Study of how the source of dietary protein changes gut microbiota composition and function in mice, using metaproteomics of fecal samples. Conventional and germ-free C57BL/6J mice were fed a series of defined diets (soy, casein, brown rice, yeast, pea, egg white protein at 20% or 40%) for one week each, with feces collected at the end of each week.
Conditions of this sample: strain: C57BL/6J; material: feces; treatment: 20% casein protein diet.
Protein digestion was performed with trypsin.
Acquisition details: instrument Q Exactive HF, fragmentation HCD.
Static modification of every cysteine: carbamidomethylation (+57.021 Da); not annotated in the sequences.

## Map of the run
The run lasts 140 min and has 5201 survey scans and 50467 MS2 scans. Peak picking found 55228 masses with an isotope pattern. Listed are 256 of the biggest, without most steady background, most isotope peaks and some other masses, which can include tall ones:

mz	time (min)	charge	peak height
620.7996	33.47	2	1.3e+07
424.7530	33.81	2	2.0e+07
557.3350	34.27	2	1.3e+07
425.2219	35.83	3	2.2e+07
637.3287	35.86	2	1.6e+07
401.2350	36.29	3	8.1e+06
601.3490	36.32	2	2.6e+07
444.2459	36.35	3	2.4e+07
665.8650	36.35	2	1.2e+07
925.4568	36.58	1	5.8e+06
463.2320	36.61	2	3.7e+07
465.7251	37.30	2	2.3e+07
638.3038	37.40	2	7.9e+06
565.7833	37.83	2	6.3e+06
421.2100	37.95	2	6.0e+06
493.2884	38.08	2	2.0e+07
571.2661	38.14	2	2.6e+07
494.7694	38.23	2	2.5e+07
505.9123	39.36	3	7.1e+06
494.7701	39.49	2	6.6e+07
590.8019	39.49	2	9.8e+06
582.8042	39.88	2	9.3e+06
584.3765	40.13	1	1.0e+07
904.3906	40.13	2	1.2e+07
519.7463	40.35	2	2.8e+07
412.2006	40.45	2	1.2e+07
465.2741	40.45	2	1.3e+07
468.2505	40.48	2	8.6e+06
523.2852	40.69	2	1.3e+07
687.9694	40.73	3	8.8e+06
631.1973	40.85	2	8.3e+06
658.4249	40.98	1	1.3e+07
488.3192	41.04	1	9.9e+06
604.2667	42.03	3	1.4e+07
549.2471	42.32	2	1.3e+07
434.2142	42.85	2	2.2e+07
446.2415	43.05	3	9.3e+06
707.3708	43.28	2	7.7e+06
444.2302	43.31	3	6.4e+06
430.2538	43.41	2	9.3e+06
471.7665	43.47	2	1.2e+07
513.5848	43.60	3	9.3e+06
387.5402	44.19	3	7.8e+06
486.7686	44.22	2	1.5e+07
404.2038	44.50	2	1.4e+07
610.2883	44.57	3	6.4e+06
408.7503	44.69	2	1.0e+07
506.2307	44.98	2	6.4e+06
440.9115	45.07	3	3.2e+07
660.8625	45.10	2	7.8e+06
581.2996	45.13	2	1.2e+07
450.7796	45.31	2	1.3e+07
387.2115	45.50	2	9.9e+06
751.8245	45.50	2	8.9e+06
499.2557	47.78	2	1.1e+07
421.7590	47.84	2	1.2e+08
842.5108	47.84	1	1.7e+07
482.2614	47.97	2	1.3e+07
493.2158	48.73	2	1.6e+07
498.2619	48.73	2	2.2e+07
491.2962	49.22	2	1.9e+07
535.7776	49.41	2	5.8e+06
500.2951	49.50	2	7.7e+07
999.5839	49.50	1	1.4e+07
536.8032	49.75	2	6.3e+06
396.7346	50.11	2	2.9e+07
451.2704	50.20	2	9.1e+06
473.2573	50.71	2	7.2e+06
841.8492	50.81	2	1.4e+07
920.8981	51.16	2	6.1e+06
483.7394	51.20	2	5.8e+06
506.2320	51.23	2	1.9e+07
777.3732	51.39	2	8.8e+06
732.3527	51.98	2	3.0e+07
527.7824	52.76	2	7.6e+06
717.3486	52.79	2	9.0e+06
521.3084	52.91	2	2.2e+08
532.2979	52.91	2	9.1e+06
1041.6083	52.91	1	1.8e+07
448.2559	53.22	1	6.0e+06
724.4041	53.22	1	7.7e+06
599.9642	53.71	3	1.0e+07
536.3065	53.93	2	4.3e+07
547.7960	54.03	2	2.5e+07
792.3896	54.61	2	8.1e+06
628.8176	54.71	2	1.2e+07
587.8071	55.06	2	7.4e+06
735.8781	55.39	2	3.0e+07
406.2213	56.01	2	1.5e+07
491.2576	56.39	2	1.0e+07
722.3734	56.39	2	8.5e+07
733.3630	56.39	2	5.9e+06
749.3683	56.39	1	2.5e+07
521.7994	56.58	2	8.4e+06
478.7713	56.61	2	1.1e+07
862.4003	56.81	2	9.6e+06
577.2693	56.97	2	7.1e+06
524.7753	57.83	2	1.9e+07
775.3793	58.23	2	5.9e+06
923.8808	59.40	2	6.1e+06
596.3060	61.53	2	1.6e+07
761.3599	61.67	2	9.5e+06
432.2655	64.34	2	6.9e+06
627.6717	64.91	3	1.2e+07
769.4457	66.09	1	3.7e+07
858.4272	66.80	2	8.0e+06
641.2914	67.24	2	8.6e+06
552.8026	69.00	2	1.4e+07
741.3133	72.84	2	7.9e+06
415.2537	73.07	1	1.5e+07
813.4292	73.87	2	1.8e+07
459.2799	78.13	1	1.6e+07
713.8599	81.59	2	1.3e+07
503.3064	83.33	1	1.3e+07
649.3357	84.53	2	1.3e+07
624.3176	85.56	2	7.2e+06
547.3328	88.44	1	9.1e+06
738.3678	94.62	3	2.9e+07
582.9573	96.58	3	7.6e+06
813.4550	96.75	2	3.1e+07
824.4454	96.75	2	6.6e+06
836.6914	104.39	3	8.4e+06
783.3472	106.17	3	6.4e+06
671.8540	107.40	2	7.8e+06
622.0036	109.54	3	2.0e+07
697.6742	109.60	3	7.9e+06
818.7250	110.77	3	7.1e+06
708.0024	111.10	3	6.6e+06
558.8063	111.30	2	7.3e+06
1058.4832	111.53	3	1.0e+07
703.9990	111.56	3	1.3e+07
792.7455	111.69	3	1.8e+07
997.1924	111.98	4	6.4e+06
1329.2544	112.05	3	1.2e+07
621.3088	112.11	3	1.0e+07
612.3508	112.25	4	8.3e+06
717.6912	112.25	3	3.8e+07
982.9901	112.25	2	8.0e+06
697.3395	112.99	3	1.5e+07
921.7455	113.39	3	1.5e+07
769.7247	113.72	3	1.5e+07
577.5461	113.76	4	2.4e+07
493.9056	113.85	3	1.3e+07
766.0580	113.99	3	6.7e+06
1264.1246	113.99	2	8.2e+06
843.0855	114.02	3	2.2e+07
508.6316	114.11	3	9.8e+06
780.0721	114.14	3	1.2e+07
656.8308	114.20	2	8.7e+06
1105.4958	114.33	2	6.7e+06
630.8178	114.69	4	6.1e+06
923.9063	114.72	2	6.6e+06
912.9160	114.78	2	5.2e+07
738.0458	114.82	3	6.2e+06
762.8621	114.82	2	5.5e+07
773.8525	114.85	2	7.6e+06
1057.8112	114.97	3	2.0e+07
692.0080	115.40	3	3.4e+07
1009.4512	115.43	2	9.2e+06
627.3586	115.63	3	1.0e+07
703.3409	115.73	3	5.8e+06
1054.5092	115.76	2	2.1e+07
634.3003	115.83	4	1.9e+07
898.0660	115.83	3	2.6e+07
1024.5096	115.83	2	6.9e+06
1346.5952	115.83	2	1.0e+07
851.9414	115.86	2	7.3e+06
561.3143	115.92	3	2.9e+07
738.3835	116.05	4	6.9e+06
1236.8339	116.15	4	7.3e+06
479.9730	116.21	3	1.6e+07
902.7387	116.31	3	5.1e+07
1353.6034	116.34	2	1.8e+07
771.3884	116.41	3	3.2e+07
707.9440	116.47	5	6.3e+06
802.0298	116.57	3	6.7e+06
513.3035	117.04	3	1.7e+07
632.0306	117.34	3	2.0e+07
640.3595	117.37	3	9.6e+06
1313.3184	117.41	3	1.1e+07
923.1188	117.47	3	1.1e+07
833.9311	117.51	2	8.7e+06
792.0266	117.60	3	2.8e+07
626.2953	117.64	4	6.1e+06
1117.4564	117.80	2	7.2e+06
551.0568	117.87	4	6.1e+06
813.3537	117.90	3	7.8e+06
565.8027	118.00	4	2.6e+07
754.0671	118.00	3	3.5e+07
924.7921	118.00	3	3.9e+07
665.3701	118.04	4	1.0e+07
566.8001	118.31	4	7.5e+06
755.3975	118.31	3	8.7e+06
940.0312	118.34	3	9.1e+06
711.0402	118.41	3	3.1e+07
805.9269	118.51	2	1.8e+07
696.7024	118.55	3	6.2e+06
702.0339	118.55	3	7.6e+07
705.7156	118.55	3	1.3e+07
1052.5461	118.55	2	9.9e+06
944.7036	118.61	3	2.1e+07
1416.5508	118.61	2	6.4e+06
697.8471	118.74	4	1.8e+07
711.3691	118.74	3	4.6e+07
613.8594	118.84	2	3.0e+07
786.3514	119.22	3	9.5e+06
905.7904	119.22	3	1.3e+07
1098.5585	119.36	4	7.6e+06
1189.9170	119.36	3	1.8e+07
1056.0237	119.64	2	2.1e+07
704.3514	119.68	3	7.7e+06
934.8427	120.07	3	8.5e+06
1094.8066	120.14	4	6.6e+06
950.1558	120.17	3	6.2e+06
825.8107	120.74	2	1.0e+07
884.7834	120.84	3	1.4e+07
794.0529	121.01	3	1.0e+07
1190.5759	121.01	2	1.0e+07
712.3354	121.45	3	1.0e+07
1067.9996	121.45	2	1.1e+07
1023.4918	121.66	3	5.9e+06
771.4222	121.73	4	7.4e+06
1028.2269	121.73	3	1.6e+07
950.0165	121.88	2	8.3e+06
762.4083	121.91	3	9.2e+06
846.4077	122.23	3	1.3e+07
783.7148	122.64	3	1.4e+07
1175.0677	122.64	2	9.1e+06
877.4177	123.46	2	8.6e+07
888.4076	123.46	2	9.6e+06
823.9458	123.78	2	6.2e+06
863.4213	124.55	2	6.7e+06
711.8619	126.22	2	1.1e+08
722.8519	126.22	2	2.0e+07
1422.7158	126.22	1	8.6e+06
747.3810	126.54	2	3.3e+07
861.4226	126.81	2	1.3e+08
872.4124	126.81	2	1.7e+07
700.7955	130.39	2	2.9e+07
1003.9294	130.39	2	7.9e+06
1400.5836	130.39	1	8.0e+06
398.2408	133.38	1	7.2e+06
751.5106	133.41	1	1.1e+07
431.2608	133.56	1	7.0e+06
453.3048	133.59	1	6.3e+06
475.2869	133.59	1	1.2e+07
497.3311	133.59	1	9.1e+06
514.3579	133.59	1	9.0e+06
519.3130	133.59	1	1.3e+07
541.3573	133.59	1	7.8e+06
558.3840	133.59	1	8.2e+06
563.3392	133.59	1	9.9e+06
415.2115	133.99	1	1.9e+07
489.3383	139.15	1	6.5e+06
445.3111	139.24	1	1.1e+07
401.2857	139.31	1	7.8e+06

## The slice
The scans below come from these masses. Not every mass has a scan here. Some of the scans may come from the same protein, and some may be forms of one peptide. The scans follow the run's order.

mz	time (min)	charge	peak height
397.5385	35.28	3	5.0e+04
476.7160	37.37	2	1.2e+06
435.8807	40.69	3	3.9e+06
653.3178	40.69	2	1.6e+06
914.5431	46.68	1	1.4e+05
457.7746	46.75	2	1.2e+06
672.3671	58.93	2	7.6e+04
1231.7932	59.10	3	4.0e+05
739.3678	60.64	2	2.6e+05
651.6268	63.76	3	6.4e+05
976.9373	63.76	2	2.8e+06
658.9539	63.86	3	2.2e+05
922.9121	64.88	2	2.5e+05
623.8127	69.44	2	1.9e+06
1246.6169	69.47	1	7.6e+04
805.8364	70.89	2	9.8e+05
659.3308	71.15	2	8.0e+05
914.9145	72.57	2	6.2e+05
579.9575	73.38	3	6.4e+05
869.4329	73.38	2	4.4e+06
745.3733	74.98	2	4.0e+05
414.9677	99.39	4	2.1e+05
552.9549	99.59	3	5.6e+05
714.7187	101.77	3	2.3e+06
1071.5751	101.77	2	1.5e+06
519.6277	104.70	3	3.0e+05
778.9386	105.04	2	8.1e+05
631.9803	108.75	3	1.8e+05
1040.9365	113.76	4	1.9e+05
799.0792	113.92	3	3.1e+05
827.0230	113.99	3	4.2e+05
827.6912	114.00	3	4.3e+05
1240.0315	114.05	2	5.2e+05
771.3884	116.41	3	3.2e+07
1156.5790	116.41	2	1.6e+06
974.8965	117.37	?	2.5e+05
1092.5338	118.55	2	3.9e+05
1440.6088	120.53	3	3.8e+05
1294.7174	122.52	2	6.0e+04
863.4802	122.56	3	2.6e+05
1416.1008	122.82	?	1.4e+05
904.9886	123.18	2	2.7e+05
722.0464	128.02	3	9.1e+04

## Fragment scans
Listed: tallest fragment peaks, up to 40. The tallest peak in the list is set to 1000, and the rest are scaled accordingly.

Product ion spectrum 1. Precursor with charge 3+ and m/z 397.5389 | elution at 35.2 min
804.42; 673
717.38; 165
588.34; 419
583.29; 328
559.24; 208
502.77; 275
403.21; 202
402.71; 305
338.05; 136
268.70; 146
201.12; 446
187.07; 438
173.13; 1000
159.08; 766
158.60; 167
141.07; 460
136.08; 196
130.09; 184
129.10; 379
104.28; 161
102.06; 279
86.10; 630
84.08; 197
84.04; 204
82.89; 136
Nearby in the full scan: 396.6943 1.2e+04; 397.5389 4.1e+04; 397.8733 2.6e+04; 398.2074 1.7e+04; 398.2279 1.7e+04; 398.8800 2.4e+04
Leading candidate: GESLSEGDRLK (good)
Fragment annotation: imm E-H2O 84.04; imm K-NH3 84.08; imm L/I 86.10; imm E 102.06; y1-H2O 129.10; y1-NH3 130.09; a2 159.08; internal SL-CO 173.13; b2 187.07; internal SL 201.12; y7²⁺ 402.71; y9²⁺ 502.77; y5 588.34; y6 717.38; y7 804.42

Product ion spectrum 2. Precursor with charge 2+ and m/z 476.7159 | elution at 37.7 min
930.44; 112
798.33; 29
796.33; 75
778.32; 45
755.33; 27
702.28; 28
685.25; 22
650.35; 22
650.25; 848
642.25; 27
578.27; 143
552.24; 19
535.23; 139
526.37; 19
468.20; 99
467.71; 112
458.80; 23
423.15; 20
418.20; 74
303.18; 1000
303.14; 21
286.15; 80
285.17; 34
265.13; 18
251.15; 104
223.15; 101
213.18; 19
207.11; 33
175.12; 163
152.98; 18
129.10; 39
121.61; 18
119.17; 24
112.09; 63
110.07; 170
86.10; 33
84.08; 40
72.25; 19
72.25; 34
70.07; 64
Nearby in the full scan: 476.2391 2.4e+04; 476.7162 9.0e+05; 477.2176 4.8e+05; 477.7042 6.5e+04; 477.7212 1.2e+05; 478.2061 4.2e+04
Leading candidate: no confident match

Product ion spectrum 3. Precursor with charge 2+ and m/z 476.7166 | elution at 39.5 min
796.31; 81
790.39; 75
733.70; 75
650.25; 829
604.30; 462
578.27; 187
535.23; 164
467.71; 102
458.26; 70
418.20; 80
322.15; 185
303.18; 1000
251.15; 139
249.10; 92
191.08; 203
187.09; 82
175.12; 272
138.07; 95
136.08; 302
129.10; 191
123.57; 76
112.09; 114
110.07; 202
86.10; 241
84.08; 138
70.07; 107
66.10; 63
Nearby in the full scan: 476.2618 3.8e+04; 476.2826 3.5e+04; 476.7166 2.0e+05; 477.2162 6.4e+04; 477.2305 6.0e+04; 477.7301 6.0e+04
Leading candidate: none found

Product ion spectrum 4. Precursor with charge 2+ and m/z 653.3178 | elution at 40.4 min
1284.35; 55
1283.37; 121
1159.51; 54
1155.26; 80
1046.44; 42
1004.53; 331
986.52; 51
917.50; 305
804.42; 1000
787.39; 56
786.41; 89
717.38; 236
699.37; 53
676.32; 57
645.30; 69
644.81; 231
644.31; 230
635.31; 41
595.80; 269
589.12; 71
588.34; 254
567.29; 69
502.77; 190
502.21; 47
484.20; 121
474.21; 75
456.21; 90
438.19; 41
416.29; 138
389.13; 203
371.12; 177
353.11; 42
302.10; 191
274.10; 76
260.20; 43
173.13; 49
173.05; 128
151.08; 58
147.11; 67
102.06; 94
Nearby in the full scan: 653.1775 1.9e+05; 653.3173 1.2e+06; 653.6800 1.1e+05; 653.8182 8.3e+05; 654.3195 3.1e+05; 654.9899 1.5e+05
Against scan 1, the neutral mass is about 115.03 Da heavier. Shared peaks include that scan's y5, y6, y7 and y9²⁺. Moved by the same mass: scan 1's b2 to 302.10 (b3 here).
Leading candidate: N[Deamidated]GESLSEGDRLK (firm)
Fragment annotation: imm E 102.06; y1 147.11; b2 173.05; y2 260.20; a3 274.10; b3 302.10; b4-H2O 371.12; b4 389.13; y3 416.29; a5 474.21; b5-H2O 484.20; b5 502.21; y9²⁺ 502.77; y10²⁺ 567.29; y5 588.34; y11²⁺ 595.80; prec-H2O²⁺ 644.31; prec-NH3²⁺ 644.81; y6-H2O 699.37; y6 717.38; y7-H2O 786.41; y7-NH3 787.39; y7 804.42; y8 917.50; y9-H2O 986.52; y9 1004.53; b10 1046.44; b11 1159.51

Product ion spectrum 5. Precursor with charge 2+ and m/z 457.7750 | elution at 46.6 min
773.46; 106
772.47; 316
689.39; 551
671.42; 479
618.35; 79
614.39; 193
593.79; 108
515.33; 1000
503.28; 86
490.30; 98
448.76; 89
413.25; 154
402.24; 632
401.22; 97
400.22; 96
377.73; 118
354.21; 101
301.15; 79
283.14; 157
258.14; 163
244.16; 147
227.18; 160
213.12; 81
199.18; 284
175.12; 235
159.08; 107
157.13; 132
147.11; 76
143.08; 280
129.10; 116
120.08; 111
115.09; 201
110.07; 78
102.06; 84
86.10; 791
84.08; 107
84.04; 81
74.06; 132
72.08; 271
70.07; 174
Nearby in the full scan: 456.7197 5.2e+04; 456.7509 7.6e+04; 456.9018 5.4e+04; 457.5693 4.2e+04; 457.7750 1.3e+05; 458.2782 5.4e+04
Leading candidate: AATGVIGGIR (firm)
Fragment annotation: imm V 72.08; imm T 74.06; imm L/I 86.10; a2 115.09; b2 143.08; internal TG 159.08; y1 175.12; internal TGV 258.14; b4-H2O 283.14; b4 301.15; y8-H2O²⁺ 377.73; b5 400.22; y4 402.24; y9-H2O²⁺ 413.25; prec-H2O²⁺ 448.76; y5 515.33; y6 614.39; y7 671.42; y8 772.47

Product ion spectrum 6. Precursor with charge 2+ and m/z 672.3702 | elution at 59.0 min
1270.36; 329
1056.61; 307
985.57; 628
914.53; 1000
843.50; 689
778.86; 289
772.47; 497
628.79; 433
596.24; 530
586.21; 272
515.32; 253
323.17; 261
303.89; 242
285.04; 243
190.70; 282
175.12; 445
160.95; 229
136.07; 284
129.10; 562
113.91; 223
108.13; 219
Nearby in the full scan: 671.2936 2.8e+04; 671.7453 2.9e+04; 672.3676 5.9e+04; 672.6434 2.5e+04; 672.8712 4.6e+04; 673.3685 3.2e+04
Compared with scan 5, this peptide measures about 429.19 Da heavier. Shared peaks include that scan's y1, y5 and y8.
Leading candidate: GTEAAAATGVIGGIR (firm)
Fragment annotation: y1 175.12; y5 515.32; y8 772.47; y9 843.50; y10 914.53; y11 985.57; y12 1056.61

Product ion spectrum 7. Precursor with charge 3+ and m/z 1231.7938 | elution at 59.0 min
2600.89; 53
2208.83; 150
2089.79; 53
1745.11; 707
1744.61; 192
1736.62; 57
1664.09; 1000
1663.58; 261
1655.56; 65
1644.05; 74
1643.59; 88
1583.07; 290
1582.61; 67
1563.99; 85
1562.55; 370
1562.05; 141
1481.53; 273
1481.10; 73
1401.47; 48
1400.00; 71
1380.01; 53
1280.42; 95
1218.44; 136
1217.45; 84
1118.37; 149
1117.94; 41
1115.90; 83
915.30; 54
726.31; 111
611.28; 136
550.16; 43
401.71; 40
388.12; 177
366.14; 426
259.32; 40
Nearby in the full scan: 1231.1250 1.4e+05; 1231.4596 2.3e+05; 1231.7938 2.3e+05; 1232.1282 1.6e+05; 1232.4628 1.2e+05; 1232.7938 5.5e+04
Leading candidate: not identified

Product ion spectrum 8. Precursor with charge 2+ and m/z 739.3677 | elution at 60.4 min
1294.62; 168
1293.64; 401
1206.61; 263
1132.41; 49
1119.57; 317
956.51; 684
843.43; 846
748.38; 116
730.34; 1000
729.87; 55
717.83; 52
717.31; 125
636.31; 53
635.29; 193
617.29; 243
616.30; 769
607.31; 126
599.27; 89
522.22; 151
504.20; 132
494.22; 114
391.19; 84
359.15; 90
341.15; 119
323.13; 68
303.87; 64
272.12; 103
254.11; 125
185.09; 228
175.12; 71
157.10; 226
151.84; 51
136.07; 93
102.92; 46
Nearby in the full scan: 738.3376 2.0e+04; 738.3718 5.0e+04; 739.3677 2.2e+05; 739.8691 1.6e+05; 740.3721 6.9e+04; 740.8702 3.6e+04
Leading candidate: SPSSYLLNPQSER (firm)
Fragment annotation: imm Y 136.07; a2 157.10; y1 175.12; b2 185.09; b3-H2O 254.11; b3 272.12; b4-H2O 341.15; b4 359.15; y3 391.19; a5 494.22; b5-H2O 504.20; b5 522.22; y5-NH3 599.27; a6 607.31; y5 616.30; b6-H2O 617.29; b6 635.29; y6 730.34; b7 748.38; y7 843.43; y8 956.51; y9 1119.57; y10 1206.61; y11 1293.64

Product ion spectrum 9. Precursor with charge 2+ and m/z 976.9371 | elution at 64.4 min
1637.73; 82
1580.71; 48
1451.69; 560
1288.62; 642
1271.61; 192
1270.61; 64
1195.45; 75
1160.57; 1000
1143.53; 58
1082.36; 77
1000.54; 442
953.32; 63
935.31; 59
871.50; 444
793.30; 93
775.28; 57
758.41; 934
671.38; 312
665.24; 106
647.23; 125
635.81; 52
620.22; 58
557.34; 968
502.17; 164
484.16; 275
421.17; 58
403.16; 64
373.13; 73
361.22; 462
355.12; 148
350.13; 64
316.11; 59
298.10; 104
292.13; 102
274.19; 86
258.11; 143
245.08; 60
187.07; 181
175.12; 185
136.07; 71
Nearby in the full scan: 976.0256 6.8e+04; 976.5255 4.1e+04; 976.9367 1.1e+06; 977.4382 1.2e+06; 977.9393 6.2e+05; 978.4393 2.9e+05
Leading candidate: EDAGEYQCEISNPVSVR (firm)
Fragment annotation: imm Y 136.07; y1 175.12; internal DA 187.07; b2 245.08; internal AGE 258.11; y2 274.19; internal YQ 292.13; b3-H2O 298.10; b3 316.11; internal GEY 350.13; b4-H2O 355.12; y3 361.22; b4 373.13; internal CEI 403.16; internal EYQ 421.17; b5-H2O 484.16; b5 502.17; y5 557.34; y11-H2O²⁺ 635.81; b6-H2O 647.23; b6 665.24; y6 671.38; y7 758.41; b7-H2O 775.28; b7 793.30; y8 871.50; b8-H2O 935.31; b8 953.32; y9 1000.54; b9 1082.36; y10-NH3 1143.53; y10 1160.57; b10 1195.45; y11-H2O 1270.61; y11-NH3 1271.61; y11 1288.62; y12 1451.69

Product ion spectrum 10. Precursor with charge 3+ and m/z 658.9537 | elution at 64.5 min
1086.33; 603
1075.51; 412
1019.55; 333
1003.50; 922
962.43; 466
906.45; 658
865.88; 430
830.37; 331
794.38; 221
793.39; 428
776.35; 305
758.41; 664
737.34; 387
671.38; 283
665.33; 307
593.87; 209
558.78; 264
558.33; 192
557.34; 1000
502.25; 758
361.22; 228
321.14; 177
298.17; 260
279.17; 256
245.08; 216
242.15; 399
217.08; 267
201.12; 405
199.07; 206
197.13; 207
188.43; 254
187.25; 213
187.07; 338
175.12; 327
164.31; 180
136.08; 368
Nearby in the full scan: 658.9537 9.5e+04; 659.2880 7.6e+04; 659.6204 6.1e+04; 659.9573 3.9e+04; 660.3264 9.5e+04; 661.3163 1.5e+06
Relative to scan 9, this peptide measures about 21.98 Da heavier. Shared peaks include scan 9's b2, y1, y3, y5, y6 and y7.
Leading candidate: EDAGEYQCEISNPVSVR with a sodium ion in place of a proton (+21.982 Da) (unlocalised) (good)
Fragment annotation: imm Y 136.08; y1 175.12; a2 217.08; b2 245.08; y5²⁺ 279.17; y3 361.22; y5 557.34; y6 671.38; y12²⁺ 737.34; y7 758.41; y14²⁺ 830.37; y15²⁺ 865.88; b9-H2O 1086.33

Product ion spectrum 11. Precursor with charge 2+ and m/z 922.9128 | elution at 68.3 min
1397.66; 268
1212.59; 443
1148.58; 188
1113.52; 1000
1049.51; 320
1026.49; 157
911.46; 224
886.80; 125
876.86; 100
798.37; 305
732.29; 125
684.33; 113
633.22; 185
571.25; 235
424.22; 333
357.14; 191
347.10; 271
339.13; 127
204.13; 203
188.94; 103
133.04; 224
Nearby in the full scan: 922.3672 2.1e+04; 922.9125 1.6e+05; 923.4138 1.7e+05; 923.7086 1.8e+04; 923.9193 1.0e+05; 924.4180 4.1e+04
Leading candidate: ADCTGQVSDINLM[Oxidation]GYGK (firm)
Fragment annotation: imm C(cam) 133.04; y2 204.13; b3 347.10; y4 424.22; y5 571.25; b6 633.22; y6 684.33; b7 732.29; y7 798.37; y8 911.46; y9 1026.49; y10-CH4SO 1049.51; y10 1113.52; y11-CH4SO 1148.58; y11 1212.59; y13 1397.66

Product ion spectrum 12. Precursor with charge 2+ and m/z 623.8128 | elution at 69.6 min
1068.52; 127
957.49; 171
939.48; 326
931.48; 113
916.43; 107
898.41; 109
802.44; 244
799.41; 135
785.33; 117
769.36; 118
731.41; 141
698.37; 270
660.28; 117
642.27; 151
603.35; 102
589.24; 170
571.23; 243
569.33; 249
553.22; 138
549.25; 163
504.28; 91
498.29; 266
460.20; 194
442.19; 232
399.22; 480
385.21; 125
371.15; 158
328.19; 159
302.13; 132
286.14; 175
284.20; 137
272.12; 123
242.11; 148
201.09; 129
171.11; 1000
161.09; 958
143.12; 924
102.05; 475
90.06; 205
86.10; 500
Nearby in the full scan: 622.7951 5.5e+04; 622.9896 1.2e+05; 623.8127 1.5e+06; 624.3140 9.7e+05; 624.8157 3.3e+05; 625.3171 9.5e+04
Leading candidate: AVLDVAETGTEAA (firm)
Fragment annotation: imm L/I 86.10; y1 90.06; imm E 102.05; a2 143.12; y2 161.09; b2 171.11; internal AE 201.09; y3-H2O 272.12; b3 284.20; internal DVA 286.14; internal AET 302.13; internal VLD 328.19; b4 399.22; b5 498.29; y6 549.25; b6 569.33; y7-H2O 660.28; b7 698.37; b8 799.41; b10-H2O 939.48; b10 957.49; b11-H2O 1068.52

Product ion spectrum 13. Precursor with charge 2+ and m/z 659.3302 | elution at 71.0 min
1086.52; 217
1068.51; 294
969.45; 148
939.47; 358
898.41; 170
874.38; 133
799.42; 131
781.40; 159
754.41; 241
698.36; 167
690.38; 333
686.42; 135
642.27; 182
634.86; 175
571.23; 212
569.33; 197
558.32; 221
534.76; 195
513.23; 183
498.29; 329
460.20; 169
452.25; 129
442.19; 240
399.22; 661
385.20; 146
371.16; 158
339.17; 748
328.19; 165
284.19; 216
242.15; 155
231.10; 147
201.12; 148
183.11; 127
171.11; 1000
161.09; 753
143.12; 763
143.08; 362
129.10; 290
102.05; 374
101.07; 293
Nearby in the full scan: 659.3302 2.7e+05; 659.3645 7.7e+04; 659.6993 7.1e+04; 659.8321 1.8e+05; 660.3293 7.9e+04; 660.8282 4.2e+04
Relative to scan 12, the neutral mass is about 71.03 Da heavier. Shared peaks include scan 12's b2, b3, b4, b5, b6, b7, b8 and y2.
Leading candidate: AVLDVAETGTEAAA (firm)
Fragment annotation: imm E 102.05; y2-H2O 143.08; a2 143.12; y2 161.09; b2 171.11; internal ET 231.10; b3 284.19; internal VLD 328.19; b4 399.22; b5 498.29; b6 569.33; b7 698.36; b8-H2O 781.40; b8 799.42; b10-H2O 939.47; b11-H2O 1068.51; b11 1086.52

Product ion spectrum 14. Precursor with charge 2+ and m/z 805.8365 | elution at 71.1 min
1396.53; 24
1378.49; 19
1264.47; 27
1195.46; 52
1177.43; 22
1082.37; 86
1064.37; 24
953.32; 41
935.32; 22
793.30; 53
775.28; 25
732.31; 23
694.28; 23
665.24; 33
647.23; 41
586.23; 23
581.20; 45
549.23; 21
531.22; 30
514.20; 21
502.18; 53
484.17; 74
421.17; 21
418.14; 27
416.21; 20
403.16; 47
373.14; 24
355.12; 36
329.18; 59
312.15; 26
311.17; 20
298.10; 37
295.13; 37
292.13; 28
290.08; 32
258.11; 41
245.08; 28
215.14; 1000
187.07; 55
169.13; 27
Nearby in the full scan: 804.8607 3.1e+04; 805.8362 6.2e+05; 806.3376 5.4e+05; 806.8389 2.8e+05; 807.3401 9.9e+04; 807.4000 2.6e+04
Against scan 9, the neutral mass is about 342.20 Da lighter. Shared peaks include that scan's b2, b4, b5, b6, b7, b8, b9 and b10. Moved by the same mass: that scan's y5 to 215.14 (y2 here), y6 to 329.18 (y3 here), y7 to 416.21 (y4 here).
Leading candidate: EDAGEYQCEISNPV (firm)
Fragment annotation: internal DA 187.07; y2 215.14; b2 245.08; internal AGE 258.11; internal CE 290.08; internal YQ 292.13; b3-H2O 298.10; y3-H2O 311.17; y3-NH3 312.15; y3 329.18; b4-H2O 355.12; b4 373.14; internal EYQ-H2O 403.16; y4 416.21; internal QCE 418.14; internal EYQ 421.17; b5-H2O 484.17; b5 502.18; internal QCEI 531.22; internal EYQC 581.20; b6-H2O 647.23; b6 665.24; b7-H2O 775.28; b7 793.30; b8-H2O 935.32; b8 953.32; b9-H2O 1064.37; b9 1082.37; b10-H2O 1177.43; b10 1195.46; b11-H2O 1264.47; b12 1396.53

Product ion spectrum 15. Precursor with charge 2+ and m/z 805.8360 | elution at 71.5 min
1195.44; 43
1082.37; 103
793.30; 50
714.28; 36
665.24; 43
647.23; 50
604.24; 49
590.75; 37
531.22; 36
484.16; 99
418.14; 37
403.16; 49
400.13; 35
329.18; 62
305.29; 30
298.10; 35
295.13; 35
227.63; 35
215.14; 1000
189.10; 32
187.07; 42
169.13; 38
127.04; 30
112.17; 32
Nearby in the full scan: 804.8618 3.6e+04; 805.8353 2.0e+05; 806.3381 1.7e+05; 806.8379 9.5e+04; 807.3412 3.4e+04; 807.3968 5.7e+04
The same precursor as scan 14 and at about the same time. Shared peaks include scan 14's b6, b7, b9, y2 and y3.
Leading candidate: EDAGEYQCEISNPV (good)
Fragment annotation: internal DA 187.07; y2 215.14; b3-H2O 298.10; y3 329.18; internal CEI 403.16; b5-H2O 484.16; internal QCEI 531.22; b6-H2O 647.23; b6 665.24; b7 793.30; b9 1082.37

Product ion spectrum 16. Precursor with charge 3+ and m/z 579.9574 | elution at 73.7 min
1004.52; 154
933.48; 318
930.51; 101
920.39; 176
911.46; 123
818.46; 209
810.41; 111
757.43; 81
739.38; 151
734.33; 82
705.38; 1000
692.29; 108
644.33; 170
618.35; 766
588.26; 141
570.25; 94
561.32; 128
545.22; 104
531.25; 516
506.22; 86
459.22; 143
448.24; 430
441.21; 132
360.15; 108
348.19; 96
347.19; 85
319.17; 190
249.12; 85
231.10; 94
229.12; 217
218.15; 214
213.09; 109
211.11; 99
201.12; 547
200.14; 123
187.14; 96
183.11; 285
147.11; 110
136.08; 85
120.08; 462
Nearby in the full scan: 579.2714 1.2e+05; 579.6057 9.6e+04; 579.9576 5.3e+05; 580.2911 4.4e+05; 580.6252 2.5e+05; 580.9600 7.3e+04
Leading candidate: EVFTEQADLSGITEAK (firm)
Fragment annotation: imm F 120.08; y1 147.11; y2-H2O 200.14; a2 201.12; b2-H2O 211.11; internal TE-H2O 213.09; y2 218.15; b2 229.12; internal TE 231.10; internal FT 249.12; y3 347.19; a3 348.19; y4 448.24; b4-H2O 459.22; internal FTEQ 506.22; y5 561.32; b5-H2O 588.26; y6 618.35; y7 705.38; b6 734.33; y8 818.46; b8 920.39; y9 933.48; y10 1004.52

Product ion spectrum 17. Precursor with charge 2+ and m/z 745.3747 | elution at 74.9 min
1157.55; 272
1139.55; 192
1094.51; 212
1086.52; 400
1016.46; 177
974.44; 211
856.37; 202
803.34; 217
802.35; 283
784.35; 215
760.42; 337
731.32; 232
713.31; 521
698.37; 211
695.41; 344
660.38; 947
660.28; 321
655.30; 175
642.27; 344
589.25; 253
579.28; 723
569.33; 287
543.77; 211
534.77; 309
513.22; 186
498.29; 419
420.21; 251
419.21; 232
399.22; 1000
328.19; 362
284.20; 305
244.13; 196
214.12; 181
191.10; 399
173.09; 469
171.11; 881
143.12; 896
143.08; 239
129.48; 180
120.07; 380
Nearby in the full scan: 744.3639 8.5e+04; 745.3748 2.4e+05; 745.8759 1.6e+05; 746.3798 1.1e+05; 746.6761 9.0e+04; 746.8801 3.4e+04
Compared with scan 13, this peptide measures about 172.09 Da heavier. Recurring here: that scan's b2, b3, b4, b5, b6, b7 and b11.
Leading candidate: AVLDVAETGTEAAAAT (firm)
Fragment annotation: y1 120.07; internal AA 143.08; a2 143.12; b2 171.11; y2-H2O 173.09; y2 191.10; internal AAA 214.12; y3-H2O 244.13; b3 284.20; internal VLD 328.19; b4 399.22; b5 498.29; b6 569.33; b7 698.37; y11-H2O 974.44; b11 1086.52; b12-H2O 1139.55

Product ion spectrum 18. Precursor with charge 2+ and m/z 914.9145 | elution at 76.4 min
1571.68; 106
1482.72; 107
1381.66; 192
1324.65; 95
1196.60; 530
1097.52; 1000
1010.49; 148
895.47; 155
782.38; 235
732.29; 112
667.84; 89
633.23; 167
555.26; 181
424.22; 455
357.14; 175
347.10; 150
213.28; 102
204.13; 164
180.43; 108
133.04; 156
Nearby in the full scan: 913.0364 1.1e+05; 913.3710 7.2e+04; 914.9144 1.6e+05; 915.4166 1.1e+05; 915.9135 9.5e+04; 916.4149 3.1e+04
Against scan 11, the neutral mass is about 16.00 Da lighter. Recurring here: that scan's b3, b6, b7, y2 and y4. Shifted by that mass: scan 11's y5 to 555.26, y7 to 782.38, y8 to 895.47, y9 to 1010.49, y10 to 1097.52.
Leading candidate: ADCTGQVSDINLMGYGK (firm)
Fragment annotation: imm C(cam) 133.04; y2 204.13; b3 347.10; y4 424.22; y5 555.26; b6 633.23; b7 732.29; y7 782.38; y8 895.47; y9 1010.49; y10 1097.52; y11 1196.60; y12 1324.65; y13 1381.66; y14 1482.72

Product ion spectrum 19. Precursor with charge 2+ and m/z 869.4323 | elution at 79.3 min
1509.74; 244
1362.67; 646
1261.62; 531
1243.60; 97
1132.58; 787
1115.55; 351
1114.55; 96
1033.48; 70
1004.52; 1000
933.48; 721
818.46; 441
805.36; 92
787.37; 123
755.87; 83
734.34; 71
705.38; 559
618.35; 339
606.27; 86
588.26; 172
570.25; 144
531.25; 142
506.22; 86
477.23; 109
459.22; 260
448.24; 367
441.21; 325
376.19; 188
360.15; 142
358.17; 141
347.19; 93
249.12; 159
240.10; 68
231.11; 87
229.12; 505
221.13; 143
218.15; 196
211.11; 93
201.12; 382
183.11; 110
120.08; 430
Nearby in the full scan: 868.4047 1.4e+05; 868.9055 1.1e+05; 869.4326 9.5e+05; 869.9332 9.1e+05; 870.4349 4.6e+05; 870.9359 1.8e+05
The same neutral mass as scan 16, at another charge, but 6 min later. Recurring here: scan 16's y2, y3, y4, y6, y7, y8, y9 and y10.
Leading candidate: EVFTEQADLSGITEAK (firm)
Fragment annotation: imm F 120.08; a2 201.12; b2-H2O 211.11; y2 218.15; internal FT-CO 221.13; b2 229.12; internal FT 249.12; y3 347.19; b3-H2O 358.17; b3 376.19; y4 448.24; b4-H2O 459.22; b4 477.23; internal FTEQ 506.22; b5-H2O 588.26; b5 606.27; y6 618.35; y7 705.38; b6 734.34; b7-H2O 787.37; y8 818.46; y9 933.48; y10 1004.52; b9 1033.48; y11-NH3 1115.55; y11 1132.58; y12-H2O 1243.60; y12 1261.62; y13 1362.67; y14 1509.74

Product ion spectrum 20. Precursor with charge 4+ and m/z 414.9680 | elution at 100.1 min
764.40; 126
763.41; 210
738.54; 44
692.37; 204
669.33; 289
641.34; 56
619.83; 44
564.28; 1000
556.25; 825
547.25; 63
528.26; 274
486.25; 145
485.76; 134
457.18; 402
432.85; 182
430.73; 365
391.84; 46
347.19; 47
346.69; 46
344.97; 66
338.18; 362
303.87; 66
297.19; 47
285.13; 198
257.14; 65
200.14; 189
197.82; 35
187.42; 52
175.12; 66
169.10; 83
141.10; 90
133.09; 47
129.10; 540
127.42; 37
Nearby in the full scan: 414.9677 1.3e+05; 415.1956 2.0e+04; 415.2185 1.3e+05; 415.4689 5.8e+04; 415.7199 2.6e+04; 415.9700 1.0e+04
Leading candidate: HFGDVLQPAKPEYR (firm)
Fragment annotation: internal PA-CO 141.10; internal PA 169.10; y1 175.12; internal AK 200.14; a2 257.14; b2 285.13; internal PAK 297.19; y2 338.18; y5²⁺ 346.69; y7²⁺ 430.73; b4 457.18; y8-H2O²⁺ 485.76; y8-NH3²⁺ 486.25; a5 528.26; y4-NH3 547.25; b5 556.25; y4 564.28; a6 641.34; b6 669.33; y5 692.37; y6 763.41

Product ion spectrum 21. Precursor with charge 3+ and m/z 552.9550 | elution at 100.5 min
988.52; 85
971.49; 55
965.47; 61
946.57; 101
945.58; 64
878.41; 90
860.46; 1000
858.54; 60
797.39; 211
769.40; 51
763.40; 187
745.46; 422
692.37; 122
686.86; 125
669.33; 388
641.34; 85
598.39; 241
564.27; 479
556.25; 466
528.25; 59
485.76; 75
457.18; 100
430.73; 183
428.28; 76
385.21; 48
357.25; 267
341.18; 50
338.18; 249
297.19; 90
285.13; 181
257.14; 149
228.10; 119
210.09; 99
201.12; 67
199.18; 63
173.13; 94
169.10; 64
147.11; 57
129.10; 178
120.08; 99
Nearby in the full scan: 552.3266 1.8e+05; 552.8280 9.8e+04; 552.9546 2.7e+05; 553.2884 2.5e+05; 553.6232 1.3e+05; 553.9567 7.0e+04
The same neutral mass as scan 20, in a different charge state and at about the same time. Recurring here: that scan's b4, b5, b6, y2, y4, y5, y6 and y7²⁺.
Leading candidate: HFGDVLQPAKPEYR (firm)
Fragment annotation: imm F 120.08; internal PA 169.10; a2 257.14; b2 285.13; internal PAK 297.19; y2 338.18; internal GDVL 385.21; y7²⁺ 430.73; b4 457.18; y8-H2O²⁺ 485.76; a5 528.25; b5 556.25; y4 564.27; a6 641.34; b6 669.33; y12²⁺ 686.86; y5 692.37; y6 763.40; b7 797.39; y7 860.46; b9 965.47; y8-NH3 971.49; y8 988.52

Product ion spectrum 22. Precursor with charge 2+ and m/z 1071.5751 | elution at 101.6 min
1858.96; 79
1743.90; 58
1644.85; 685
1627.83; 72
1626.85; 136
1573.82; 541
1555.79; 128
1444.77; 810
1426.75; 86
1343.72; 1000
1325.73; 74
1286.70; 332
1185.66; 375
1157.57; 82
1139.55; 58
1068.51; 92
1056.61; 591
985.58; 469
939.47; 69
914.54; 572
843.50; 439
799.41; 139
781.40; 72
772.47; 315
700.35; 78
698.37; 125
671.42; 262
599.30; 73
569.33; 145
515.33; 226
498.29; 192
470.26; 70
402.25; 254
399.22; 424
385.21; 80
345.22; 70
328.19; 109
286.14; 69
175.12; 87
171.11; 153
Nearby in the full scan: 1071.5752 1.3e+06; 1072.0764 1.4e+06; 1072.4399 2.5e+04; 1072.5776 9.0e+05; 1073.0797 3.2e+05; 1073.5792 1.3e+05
Compared with scan 17, the neutral mass is about 652.40 Da heavier. Recurring here: scan 17's b2, b4, b5, b6 and b7. Shifted by that mass: scan 17's y1 to 772.47 (y8 here), y2 to 843.50 (y9 here).
Leading candidate: AVLDVAETGTEAAAATGVIGGIR (firm)
Fragment annotation: b2 171.11; y1 175.12; internal DVA 286.14; internal VLD 328.19; y3 345.22; b4 399.22; y4 402.25; b5 498.29; y5 515.33; b6 569.33; y7 671.42; b7 698.37; y8 772.47; b8-H2O 781.40; b8 799.41; y9 843.50; y10 914.54; b10-H2O 939.47; y11 985.58; y12 1056.61; b11-H2O 1068.51; b12-H2O 1139.55; b12 1157.57; y13 1185.66; y14 1286.70; y15 1343.72; y16-H2O 1426.75; y16 1444.77; y17-H2O 1555.79; y17 1573.82; y18-H2O 1626.85; y18 1644.85; y20 1858.96

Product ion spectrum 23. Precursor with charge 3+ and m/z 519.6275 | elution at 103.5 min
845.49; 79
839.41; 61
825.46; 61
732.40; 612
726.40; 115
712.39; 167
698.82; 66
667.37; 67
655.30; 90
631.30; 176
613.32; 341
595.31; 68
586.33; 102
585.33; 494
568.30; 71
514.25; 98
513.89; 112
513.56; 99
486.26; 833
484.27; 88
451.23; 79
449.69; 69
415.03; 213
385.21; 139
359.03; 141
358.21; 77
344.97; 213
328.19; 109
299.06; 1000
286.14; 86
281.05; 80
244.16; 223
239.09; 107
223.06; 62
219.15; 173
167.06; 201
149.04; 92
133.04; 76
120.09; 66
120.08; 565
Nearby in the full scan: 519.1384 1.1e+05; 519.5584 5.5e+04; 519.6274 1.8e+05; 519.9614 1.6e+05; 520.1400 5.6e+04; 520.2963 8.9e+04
Leading candidate: VGEVVEVIFVGANPK (firm)
Fragment annotation: imm F 120.08; y2 244.16; b3 286.14; internal EVV 328.19; y3 358.21; b4 385.21; b5 484.27; y5 486.26; y6 585.33; b6-H2O 595.31; b6 613.32; b7 712.39; y7 732.40; b8 825.46; y8 845.49

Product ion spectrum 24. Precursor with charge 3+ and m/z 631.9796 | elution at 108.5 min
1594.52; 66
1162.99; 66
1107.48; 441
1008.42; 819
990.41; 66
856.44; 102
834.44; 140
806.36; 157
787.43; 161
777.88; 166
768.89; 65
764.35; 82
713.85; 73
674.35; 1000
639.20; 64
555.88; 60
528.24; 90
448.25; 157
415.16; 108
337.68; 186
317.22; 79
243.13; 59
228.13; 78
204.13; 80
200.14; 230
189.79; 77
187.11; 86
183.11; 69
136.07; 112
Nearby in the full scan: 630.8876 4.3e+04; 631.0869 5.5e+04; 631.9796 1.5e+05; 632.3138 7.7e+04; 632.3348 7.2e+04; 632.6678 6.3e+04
Leading candidate: SDYRLEEDVLPEMGIK (good)
Fragment annotation: imm Y 136.07; internal LE 243.13; y3 317.22; y6²⁺ 337.68; internal PEMG 415.16; y4 448.25; internal PEMGI 528.24; y6 674.35; b6 764.35; y7 787.43; b8-H2O 990.41; b8 1008.42; b9 1107.48

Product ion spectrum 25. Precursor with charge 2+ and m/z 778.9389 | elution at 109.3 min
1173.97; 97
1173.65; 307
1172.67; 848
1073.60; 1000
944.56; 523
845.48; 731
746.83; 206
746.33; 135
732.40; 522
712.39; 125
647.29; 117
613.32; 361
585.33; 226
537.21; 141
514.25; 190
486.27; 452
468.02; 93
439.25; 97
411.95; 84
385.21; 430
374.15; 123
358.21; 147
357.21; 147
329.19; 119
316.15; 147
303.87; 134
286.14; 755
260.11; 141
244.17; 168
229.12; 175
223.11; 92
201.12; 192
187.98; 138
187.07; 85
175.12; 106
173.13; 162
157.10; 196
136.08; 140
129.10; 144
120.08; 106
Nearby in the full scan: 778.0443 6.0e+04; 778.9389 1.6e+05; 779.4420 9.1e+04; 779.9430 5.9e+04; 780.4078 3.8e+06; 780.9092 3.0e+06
Same neutral mass as scan 23, in a different charge state, but 6 min later. The peaks in common include that scan's b6, b7, y2, y3, y5, y6, y7 and y8.
Leading candidate: VGEVVEVIFVGANPK (firm)
Fragment annotation: imm F 120.08; a2 129.10; b2 157.10; internal GE 187.07; internal EV-CO 201.12; internal EV 229.12; y2 244.17; b3 286.14; a4 357.21; y3 358.21; b4 385.21; y5 486.27; y6 585.33; b6 613.32; b7 712.39; y7 732.40; y8 845.48; y9 944.56; y10 1073.60; y11 1172.67

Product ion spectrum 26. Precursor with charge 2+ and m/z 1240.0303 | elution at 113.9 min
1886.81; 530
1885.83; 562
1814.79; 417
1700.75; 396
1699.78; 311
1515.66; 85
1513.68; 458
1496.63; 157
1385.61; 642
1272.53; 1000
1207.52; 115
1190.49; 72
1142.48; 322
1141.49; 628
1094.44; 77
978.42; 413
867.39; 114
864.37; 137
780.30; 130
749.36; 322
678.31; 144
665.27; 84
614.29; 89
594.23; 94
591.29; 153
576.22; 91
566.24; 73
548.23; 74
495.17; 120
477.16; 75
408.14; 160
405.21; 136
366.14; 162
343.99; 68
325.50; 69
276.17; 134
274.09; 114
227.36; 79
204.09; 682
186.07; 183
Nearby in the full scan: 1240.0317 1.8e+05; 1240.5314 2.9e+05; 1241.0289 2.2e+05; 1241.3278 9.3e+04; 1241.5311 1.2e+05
Leading candidate: YEDSVADWQIMYNDASWETR (firm)
Fragment annotation: y2 276.17; y3 405.21; b3 408.14; b4-H2O 477.16; b4 495.17; a5 566.24; b5-H2O 576.22; y4 591.29; b5 594.23; b6 665.27; y5 678.31; y6 749.36; b7 780.30; y7 864.37; y8 978.42; b9 1094.44; y9 1141.49; b10-NH3 1190.49; b10 1207.52; y10 1272.53; y11 1385.61; y12-NH3 1496.63; y12 1513.68; y14 1814.79; y15 1885.83

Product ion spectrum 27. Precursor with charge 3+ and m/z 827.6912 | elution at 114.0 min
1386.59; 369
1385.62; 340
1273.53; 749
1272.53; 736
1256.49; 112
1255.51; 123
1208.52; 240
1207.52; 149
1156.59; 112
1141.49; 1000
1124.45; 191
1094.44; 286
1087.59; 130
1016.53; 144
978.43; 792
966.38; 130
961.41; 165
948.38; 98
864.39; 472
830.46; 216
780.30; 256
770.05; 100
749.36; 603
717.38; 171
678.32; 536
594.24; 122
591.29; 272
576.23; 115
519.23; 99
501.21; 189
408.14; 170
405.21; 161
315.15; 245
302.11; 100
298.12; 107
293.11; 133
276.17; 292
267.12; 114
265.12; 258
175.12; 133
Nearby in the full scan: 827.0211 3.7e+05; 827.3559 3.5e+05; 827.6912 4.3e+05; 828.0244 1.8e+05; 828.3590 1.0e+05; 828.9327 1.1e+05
Leading candidate: YEDSVADWQIMYNDASWETR at M+2 (firm)
Fragment annotation: y1 175.12; a2 265.12; y2 276.17; b2 293.11; internal DW 302.11; internal WQ 315.15; y3 405.21; b3 408.14; internal ADWQ 501.21; b5-H2O 576.23; y4 591.29; b5 594.24; y5 678.32; y6 749.36; b7 780.30; y7 864.39; b8-H2O 948.38; y8-NH3 961.41; b8 966.38; y8 978.43; b9 1094.44; y9-NH3 1124.45; y9 1141.49; b10 1207.52; b10 isotope 1208.52; y10-NH3 1255.51; y10 1272.53; y10 isotope 1273.53; y11 1385.62

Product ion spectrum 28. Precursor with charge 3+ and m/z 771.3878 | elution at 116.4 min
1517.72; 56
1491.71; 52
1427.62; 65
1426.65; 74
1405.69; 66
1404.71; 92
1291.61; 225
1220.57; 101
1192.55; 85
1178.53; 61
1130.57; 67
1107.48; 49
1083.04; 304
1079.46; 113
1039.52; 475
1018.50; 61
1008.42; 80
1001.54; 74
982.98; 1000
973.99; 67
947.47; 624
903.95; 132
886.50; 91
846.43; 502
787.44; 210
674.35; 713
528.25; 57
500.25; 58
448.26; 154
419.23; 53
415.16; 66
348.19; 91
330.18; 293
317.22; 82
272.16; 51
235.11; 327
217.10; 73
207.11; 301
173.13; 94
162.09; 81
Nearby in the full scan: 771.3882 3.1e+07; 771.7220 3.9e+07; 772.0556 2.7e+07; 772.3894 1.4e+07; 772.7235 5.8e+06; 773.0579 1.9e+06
Compared with scan 24, this peptide measures about 418.22 Da heavier. Shared peaks include scan 24's y3, y4, y6 and y7. Moved by the same mass: scan 24's b8 to 1426.65 (b12 here).
Leading candidate: FSIASDYRLEEDVLPEMGIK (firm)
Fragment annotation: a2 207.11; b2-H2O 217.10; b2 235.11; internal SIA 272.16; y3 317.22; b3-H2O 330.18; b3 348.19; internal PEMG 415.16; b4 419.23; y4 448.26; internal PEMGI 528.25; y6 674.35; y7 787.44; y14²⁺ 846.43; y8 886.50; y15²⁺ 903.95; y16²⁺ 947.47; y17-H2O²⁺ 973.99; y17²⁺ 982.98; y9 1001.54; y18²⁺ 1039.52; y19²⁺ 1083.04; y10 1130.57; b12 1426.65

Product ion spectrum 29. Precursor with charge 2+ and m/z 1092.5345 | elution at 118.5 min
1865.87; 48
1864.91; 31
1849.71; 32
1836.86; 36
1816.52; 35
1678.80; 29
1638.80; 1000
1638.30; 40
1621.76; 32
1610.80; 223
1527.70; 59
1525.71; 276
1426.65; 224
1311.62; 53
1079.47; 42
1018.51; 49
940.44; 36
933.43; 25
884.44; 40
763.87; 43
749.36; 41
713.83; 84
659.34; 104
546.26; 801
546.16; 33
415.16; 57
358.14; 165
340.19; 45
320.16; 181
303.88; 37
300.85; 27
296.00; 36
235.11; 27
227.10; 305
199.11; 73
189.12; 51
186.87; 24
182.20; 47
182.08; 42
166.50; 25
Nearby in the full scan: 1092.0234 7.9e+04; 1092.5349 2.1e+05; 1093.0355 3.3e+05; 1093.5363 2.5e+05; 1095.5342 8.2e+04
Relative to scan 28, the neutral mass is about 128.09 Da lighter. The peaks in common include scan 28's b2 and b12. Moved by the same mass: scan 28's y4 to 320.16 (y3 here), y6 to 546.26 (y5 here), y7 to 659.34 (y6 here).
Leading candidate: FSIASDYRLEEDVLPEMGI (firm)
Fragment annotation: y2 189.12; internal PE-CO 199.11; internal PE 227.10; b2 235.11; y3 320.16; internal LPE 340.19; internal PEM 358.14; internal PEMG 415.16; y5 546.26; y6 659.34; b12²⁺ 713.83; b8 940.44; b11 1311.62; b12 1426.65; b13 1525.71; a14 1610.80; b14-NH3 1621.76; b14 1638.80; y14 1678.80; y16 1836.86

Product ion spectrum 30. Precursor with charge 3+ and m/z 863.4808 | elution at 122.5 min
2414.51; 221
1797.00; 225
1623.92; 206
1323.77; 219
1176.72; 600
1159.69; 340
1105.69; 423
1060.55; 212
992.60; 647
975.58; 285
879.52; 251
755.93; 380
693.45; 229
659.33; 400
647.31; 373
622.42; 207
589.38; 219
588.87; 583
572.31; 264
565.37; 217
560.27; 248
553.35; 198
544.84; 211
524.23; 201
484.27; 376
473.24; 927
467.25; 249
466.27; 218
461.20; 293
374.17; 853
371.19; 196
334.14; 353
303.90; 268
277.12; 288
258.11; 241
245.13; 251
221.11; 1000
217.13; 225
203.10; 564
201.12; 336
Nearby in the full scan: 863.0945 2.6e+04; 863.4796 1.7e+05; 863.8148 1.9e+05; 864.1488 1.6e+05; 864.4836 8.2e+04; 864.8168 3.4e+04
Leading candidate: QELLKPAVILAFEGISSPFEVVTT (good)
Fragment annotation: internal IS 201.12; y2-H2O 203.10; internal PF-CO 217.13; y2 221.11; internal PF 245.13; b2 258.11; internal FE 277.12; internal FEG 334.14; b3 371.19; internal PFE 374.17; b4-H2O 466.27; b4-NH3 467.25; internal PFEV 473.24; b4 484.27; b10-NH3²⁺ 544.84; b10²⁺ 553.35; internal PAVILA 565.37; b11²⁺ 588.87; b8 879.52; b9-NH3 975.58; b9 992.60; b10 1105.69; b11-NH3 1159.69; b11 1176.72; b12 1323.77; b17 1797.00

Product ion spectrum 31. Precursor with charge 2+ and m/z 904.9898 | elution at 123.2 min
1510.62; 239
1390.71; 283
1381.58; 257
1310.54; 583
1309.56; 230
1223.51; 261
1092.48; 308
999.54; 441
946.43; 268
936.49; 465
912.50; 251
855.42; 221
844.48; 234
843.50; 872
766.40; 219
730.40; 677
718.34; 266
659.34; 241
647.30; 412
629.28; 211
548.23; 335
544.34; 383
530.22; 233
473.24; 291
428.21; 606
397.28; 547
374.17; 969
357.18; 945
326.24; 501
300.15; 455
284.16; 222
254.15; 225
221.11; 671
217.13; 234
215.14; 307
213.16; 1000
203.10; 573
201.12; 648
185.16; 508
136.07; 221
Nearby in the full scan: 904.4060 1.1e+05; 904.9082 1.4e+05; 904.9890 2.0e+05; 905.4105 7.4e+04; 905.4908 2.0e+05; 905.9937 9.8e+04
Leading candidate: VILAFEGISSPFEVVTT (firm)
Fragment annotation: a2 185.16; y2-H2O 203.10; b2 213.16; y2 221.11; internal EGI 300.15; b3 326.24; internal PFE 374.17; b4 397.28; internal PFEV 473.24; b5 544.34; b7 730.40; b8 843.50; b9-H2O 912.50; b10-H2O 999.54; b13 1390.71

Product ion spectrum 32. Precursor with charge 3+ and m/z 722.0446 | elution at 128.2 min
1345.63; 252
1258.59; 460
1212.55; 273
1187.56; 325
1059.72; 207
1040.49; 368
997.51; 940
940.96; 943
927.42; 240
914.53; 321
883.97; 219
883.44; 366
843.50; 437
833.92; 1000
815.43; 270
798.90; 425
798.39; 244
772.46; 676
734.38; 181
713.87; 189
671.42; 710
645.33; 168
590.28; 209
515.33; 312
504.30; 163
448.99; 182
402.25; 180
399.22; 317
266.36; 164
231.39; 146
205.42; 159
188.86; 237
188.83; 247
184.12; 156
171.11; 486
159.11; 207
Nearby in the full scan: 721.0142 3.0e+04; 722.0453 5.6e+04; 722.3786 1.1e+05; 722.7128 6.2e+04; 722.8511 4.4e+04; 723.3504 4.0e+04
Relative to scan 22, this peptide measures about 21.98 Da heavier. The peaks in common include that scan's b2, b4, y4, y5, y7, y8, y9 and y10.
Leading candidate: AVLDVAETGTEAAAATGVIGGIR with a sodium ion in place of a proton (+21.982 Da) (unlocalised) (good)
Fragment annotation: b2 171.11; b4 399.22; y4 402.25; y5 515.33; y7 671.42; y8 772.46; y17²⁺ 798.39; y17²⁺ isotope 798.90; y18²⁺ 833.92; y9 843.50; y19²⁺ 883.44; y10 914.53; y20²⁺ 940.96; y21²⁺ 997.51

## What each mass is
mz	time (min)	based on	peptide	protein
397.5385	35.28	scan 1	GESLSEGDRLK	Ceacam1 (or a close relative)
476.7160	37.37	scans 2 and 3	not assigned	-
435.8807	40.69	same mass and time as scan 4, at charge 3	N[Deamidated]GESLSEGDRLK	Ceacam1 (or a close relative)
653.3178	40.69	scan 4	N[Deamidated]GESLSEGDRLK	Ceacam1 (or a close relative)
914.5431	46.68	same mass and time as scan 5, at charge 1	AATGVIGGIR	Serpina3k
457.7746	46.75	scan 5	AATGVIGGIR	Serpina3k
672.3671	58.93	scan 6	GTEAAAATGVIGGIR	Serpina3k
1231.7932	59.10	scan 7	not assigned	-
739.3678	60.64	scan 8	SPSSYLLNPQSER	Asah2
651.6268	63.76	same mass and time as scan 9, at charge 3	EDAGEYQCEISNPVSVR	Ceacam1
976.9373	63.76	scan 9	EDAGEYQCEISNPVSVR	Ceacam1
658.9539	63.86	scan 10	EDAGEYQCEISNPVSVR, carrying a sodium ion in place of a proton (+21.982 Da) at an undetermined site	Ceacam1
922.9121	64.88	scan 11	ADCTGQVSDINLM[Oxidation]GYGK	Asah2
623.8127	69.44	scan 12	AVLDVAETGTEAA	Serpina3k (or a close relative)
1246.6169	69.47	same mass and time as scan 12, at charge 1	AVLDVAETGTEAA	Serpina3k (or a close relative)
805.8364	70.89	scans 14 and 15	EDAGEYQCEISNPV	Ceacam1 (or a close relative)
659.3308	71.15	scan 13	AVLDVAETGTEAAA	Serpina3k (or a close relative)
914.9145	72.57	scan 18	ADCTGQVSDINLMGYGK	Asah2
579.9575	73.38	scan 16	EVFTEQADLSGITEAK	Serpina3k
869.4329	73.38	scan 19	EVFTEQADLSGITEAK	Serpina3k
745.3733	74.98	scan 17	AVLDVAETGTEAAAAT	Serpina3k (or a close relative)
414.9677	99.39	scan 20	HFGDVLQPAKPEYR	Asah2
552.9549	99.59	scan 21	HFGDVLQPAKPEYR	Asah2
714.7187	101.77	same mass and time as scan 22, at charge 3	AVLDVAETGTEAAAATGVIGGIR	Serpina3k
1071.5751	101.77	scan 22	AVLDVAETGTEAAAATGVIGGIR	Serpina3k
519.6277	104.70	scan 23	VGEVVEVIFVGANPK	Asah2
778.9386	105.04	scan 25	VGEVVEVIFVGANPK	Asah2
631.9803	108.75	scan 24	SDYRLEEDVLPEMGIK	Serpina3k
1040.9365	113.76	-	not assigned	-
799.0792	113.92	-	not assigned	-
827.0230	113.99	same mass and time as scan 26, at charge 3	YEDSVADWQIMYNDASWETR	Asah2
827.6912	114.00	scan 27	YEDSVADWQIMYNDASWETR at M+2	Asah2
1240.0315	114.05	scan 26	YEDSVADWQIMYNDASWETR	Asah2
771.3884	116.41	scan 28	FSIASDYRLEEDVLPEMGIK	Serpina3k
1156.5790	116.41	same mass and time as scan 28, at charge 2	FSIASDYRLEEDVLPEMGIK	Serpina3k
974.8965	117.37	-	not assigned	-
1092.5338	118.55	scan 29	FSIASDYRLEEDVLPEMGI	Serpina3k
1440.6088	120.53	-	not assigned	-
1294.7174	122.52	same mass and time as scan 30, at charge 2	QELLKPAVILAFEGISSPFEVVTT	Asah2
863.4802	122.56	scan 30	QELLKPAVILAFEGISSPFEVVTT	Asah2
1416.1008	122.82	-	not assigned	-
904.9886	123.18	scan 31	VILAFEGISSPFEVVTT	Asah2
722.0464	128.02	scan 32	AVLDVAETGTEAAAATGVIGGIR + a sodium ion in place of a proton (+21.982 Da) (site open)	Serpina3k

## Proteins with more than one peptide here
- Scans 1, 4, 9, 10, 14 and 15: 4 peptides of Cell adhesion molecule CEACAM1 (Ceacam1, P31809, Mus musculus). These scans cover residues 183-194 and 387-403 of its 521 residues. 3 of the peptides could also come from a close relative.
- Scans 5, 6, 12, 13, 16, 17, 19, 22, 24, 28, 29 and 32: 10 peptides of Serine (or cysteine) peptidase inhibitor, clade A, member 3K (Serpina3k, A0A0R4J0I1, Mus musculus). These scans cover residues 315-350 and 361-383 of its 418 residues. 3 of the peptides could also come from a close relative.
- Scans 8, 11, 18, 20, 21, 23, 25, 26, 27, 30 and 31: 7 peptides of Neutral ceramidase (Asah2, Q9JHE3, Mus musculus). These scans cover residues 85-101, 234-246, 630-658, 675-694 and 733-756 of its 756 residues.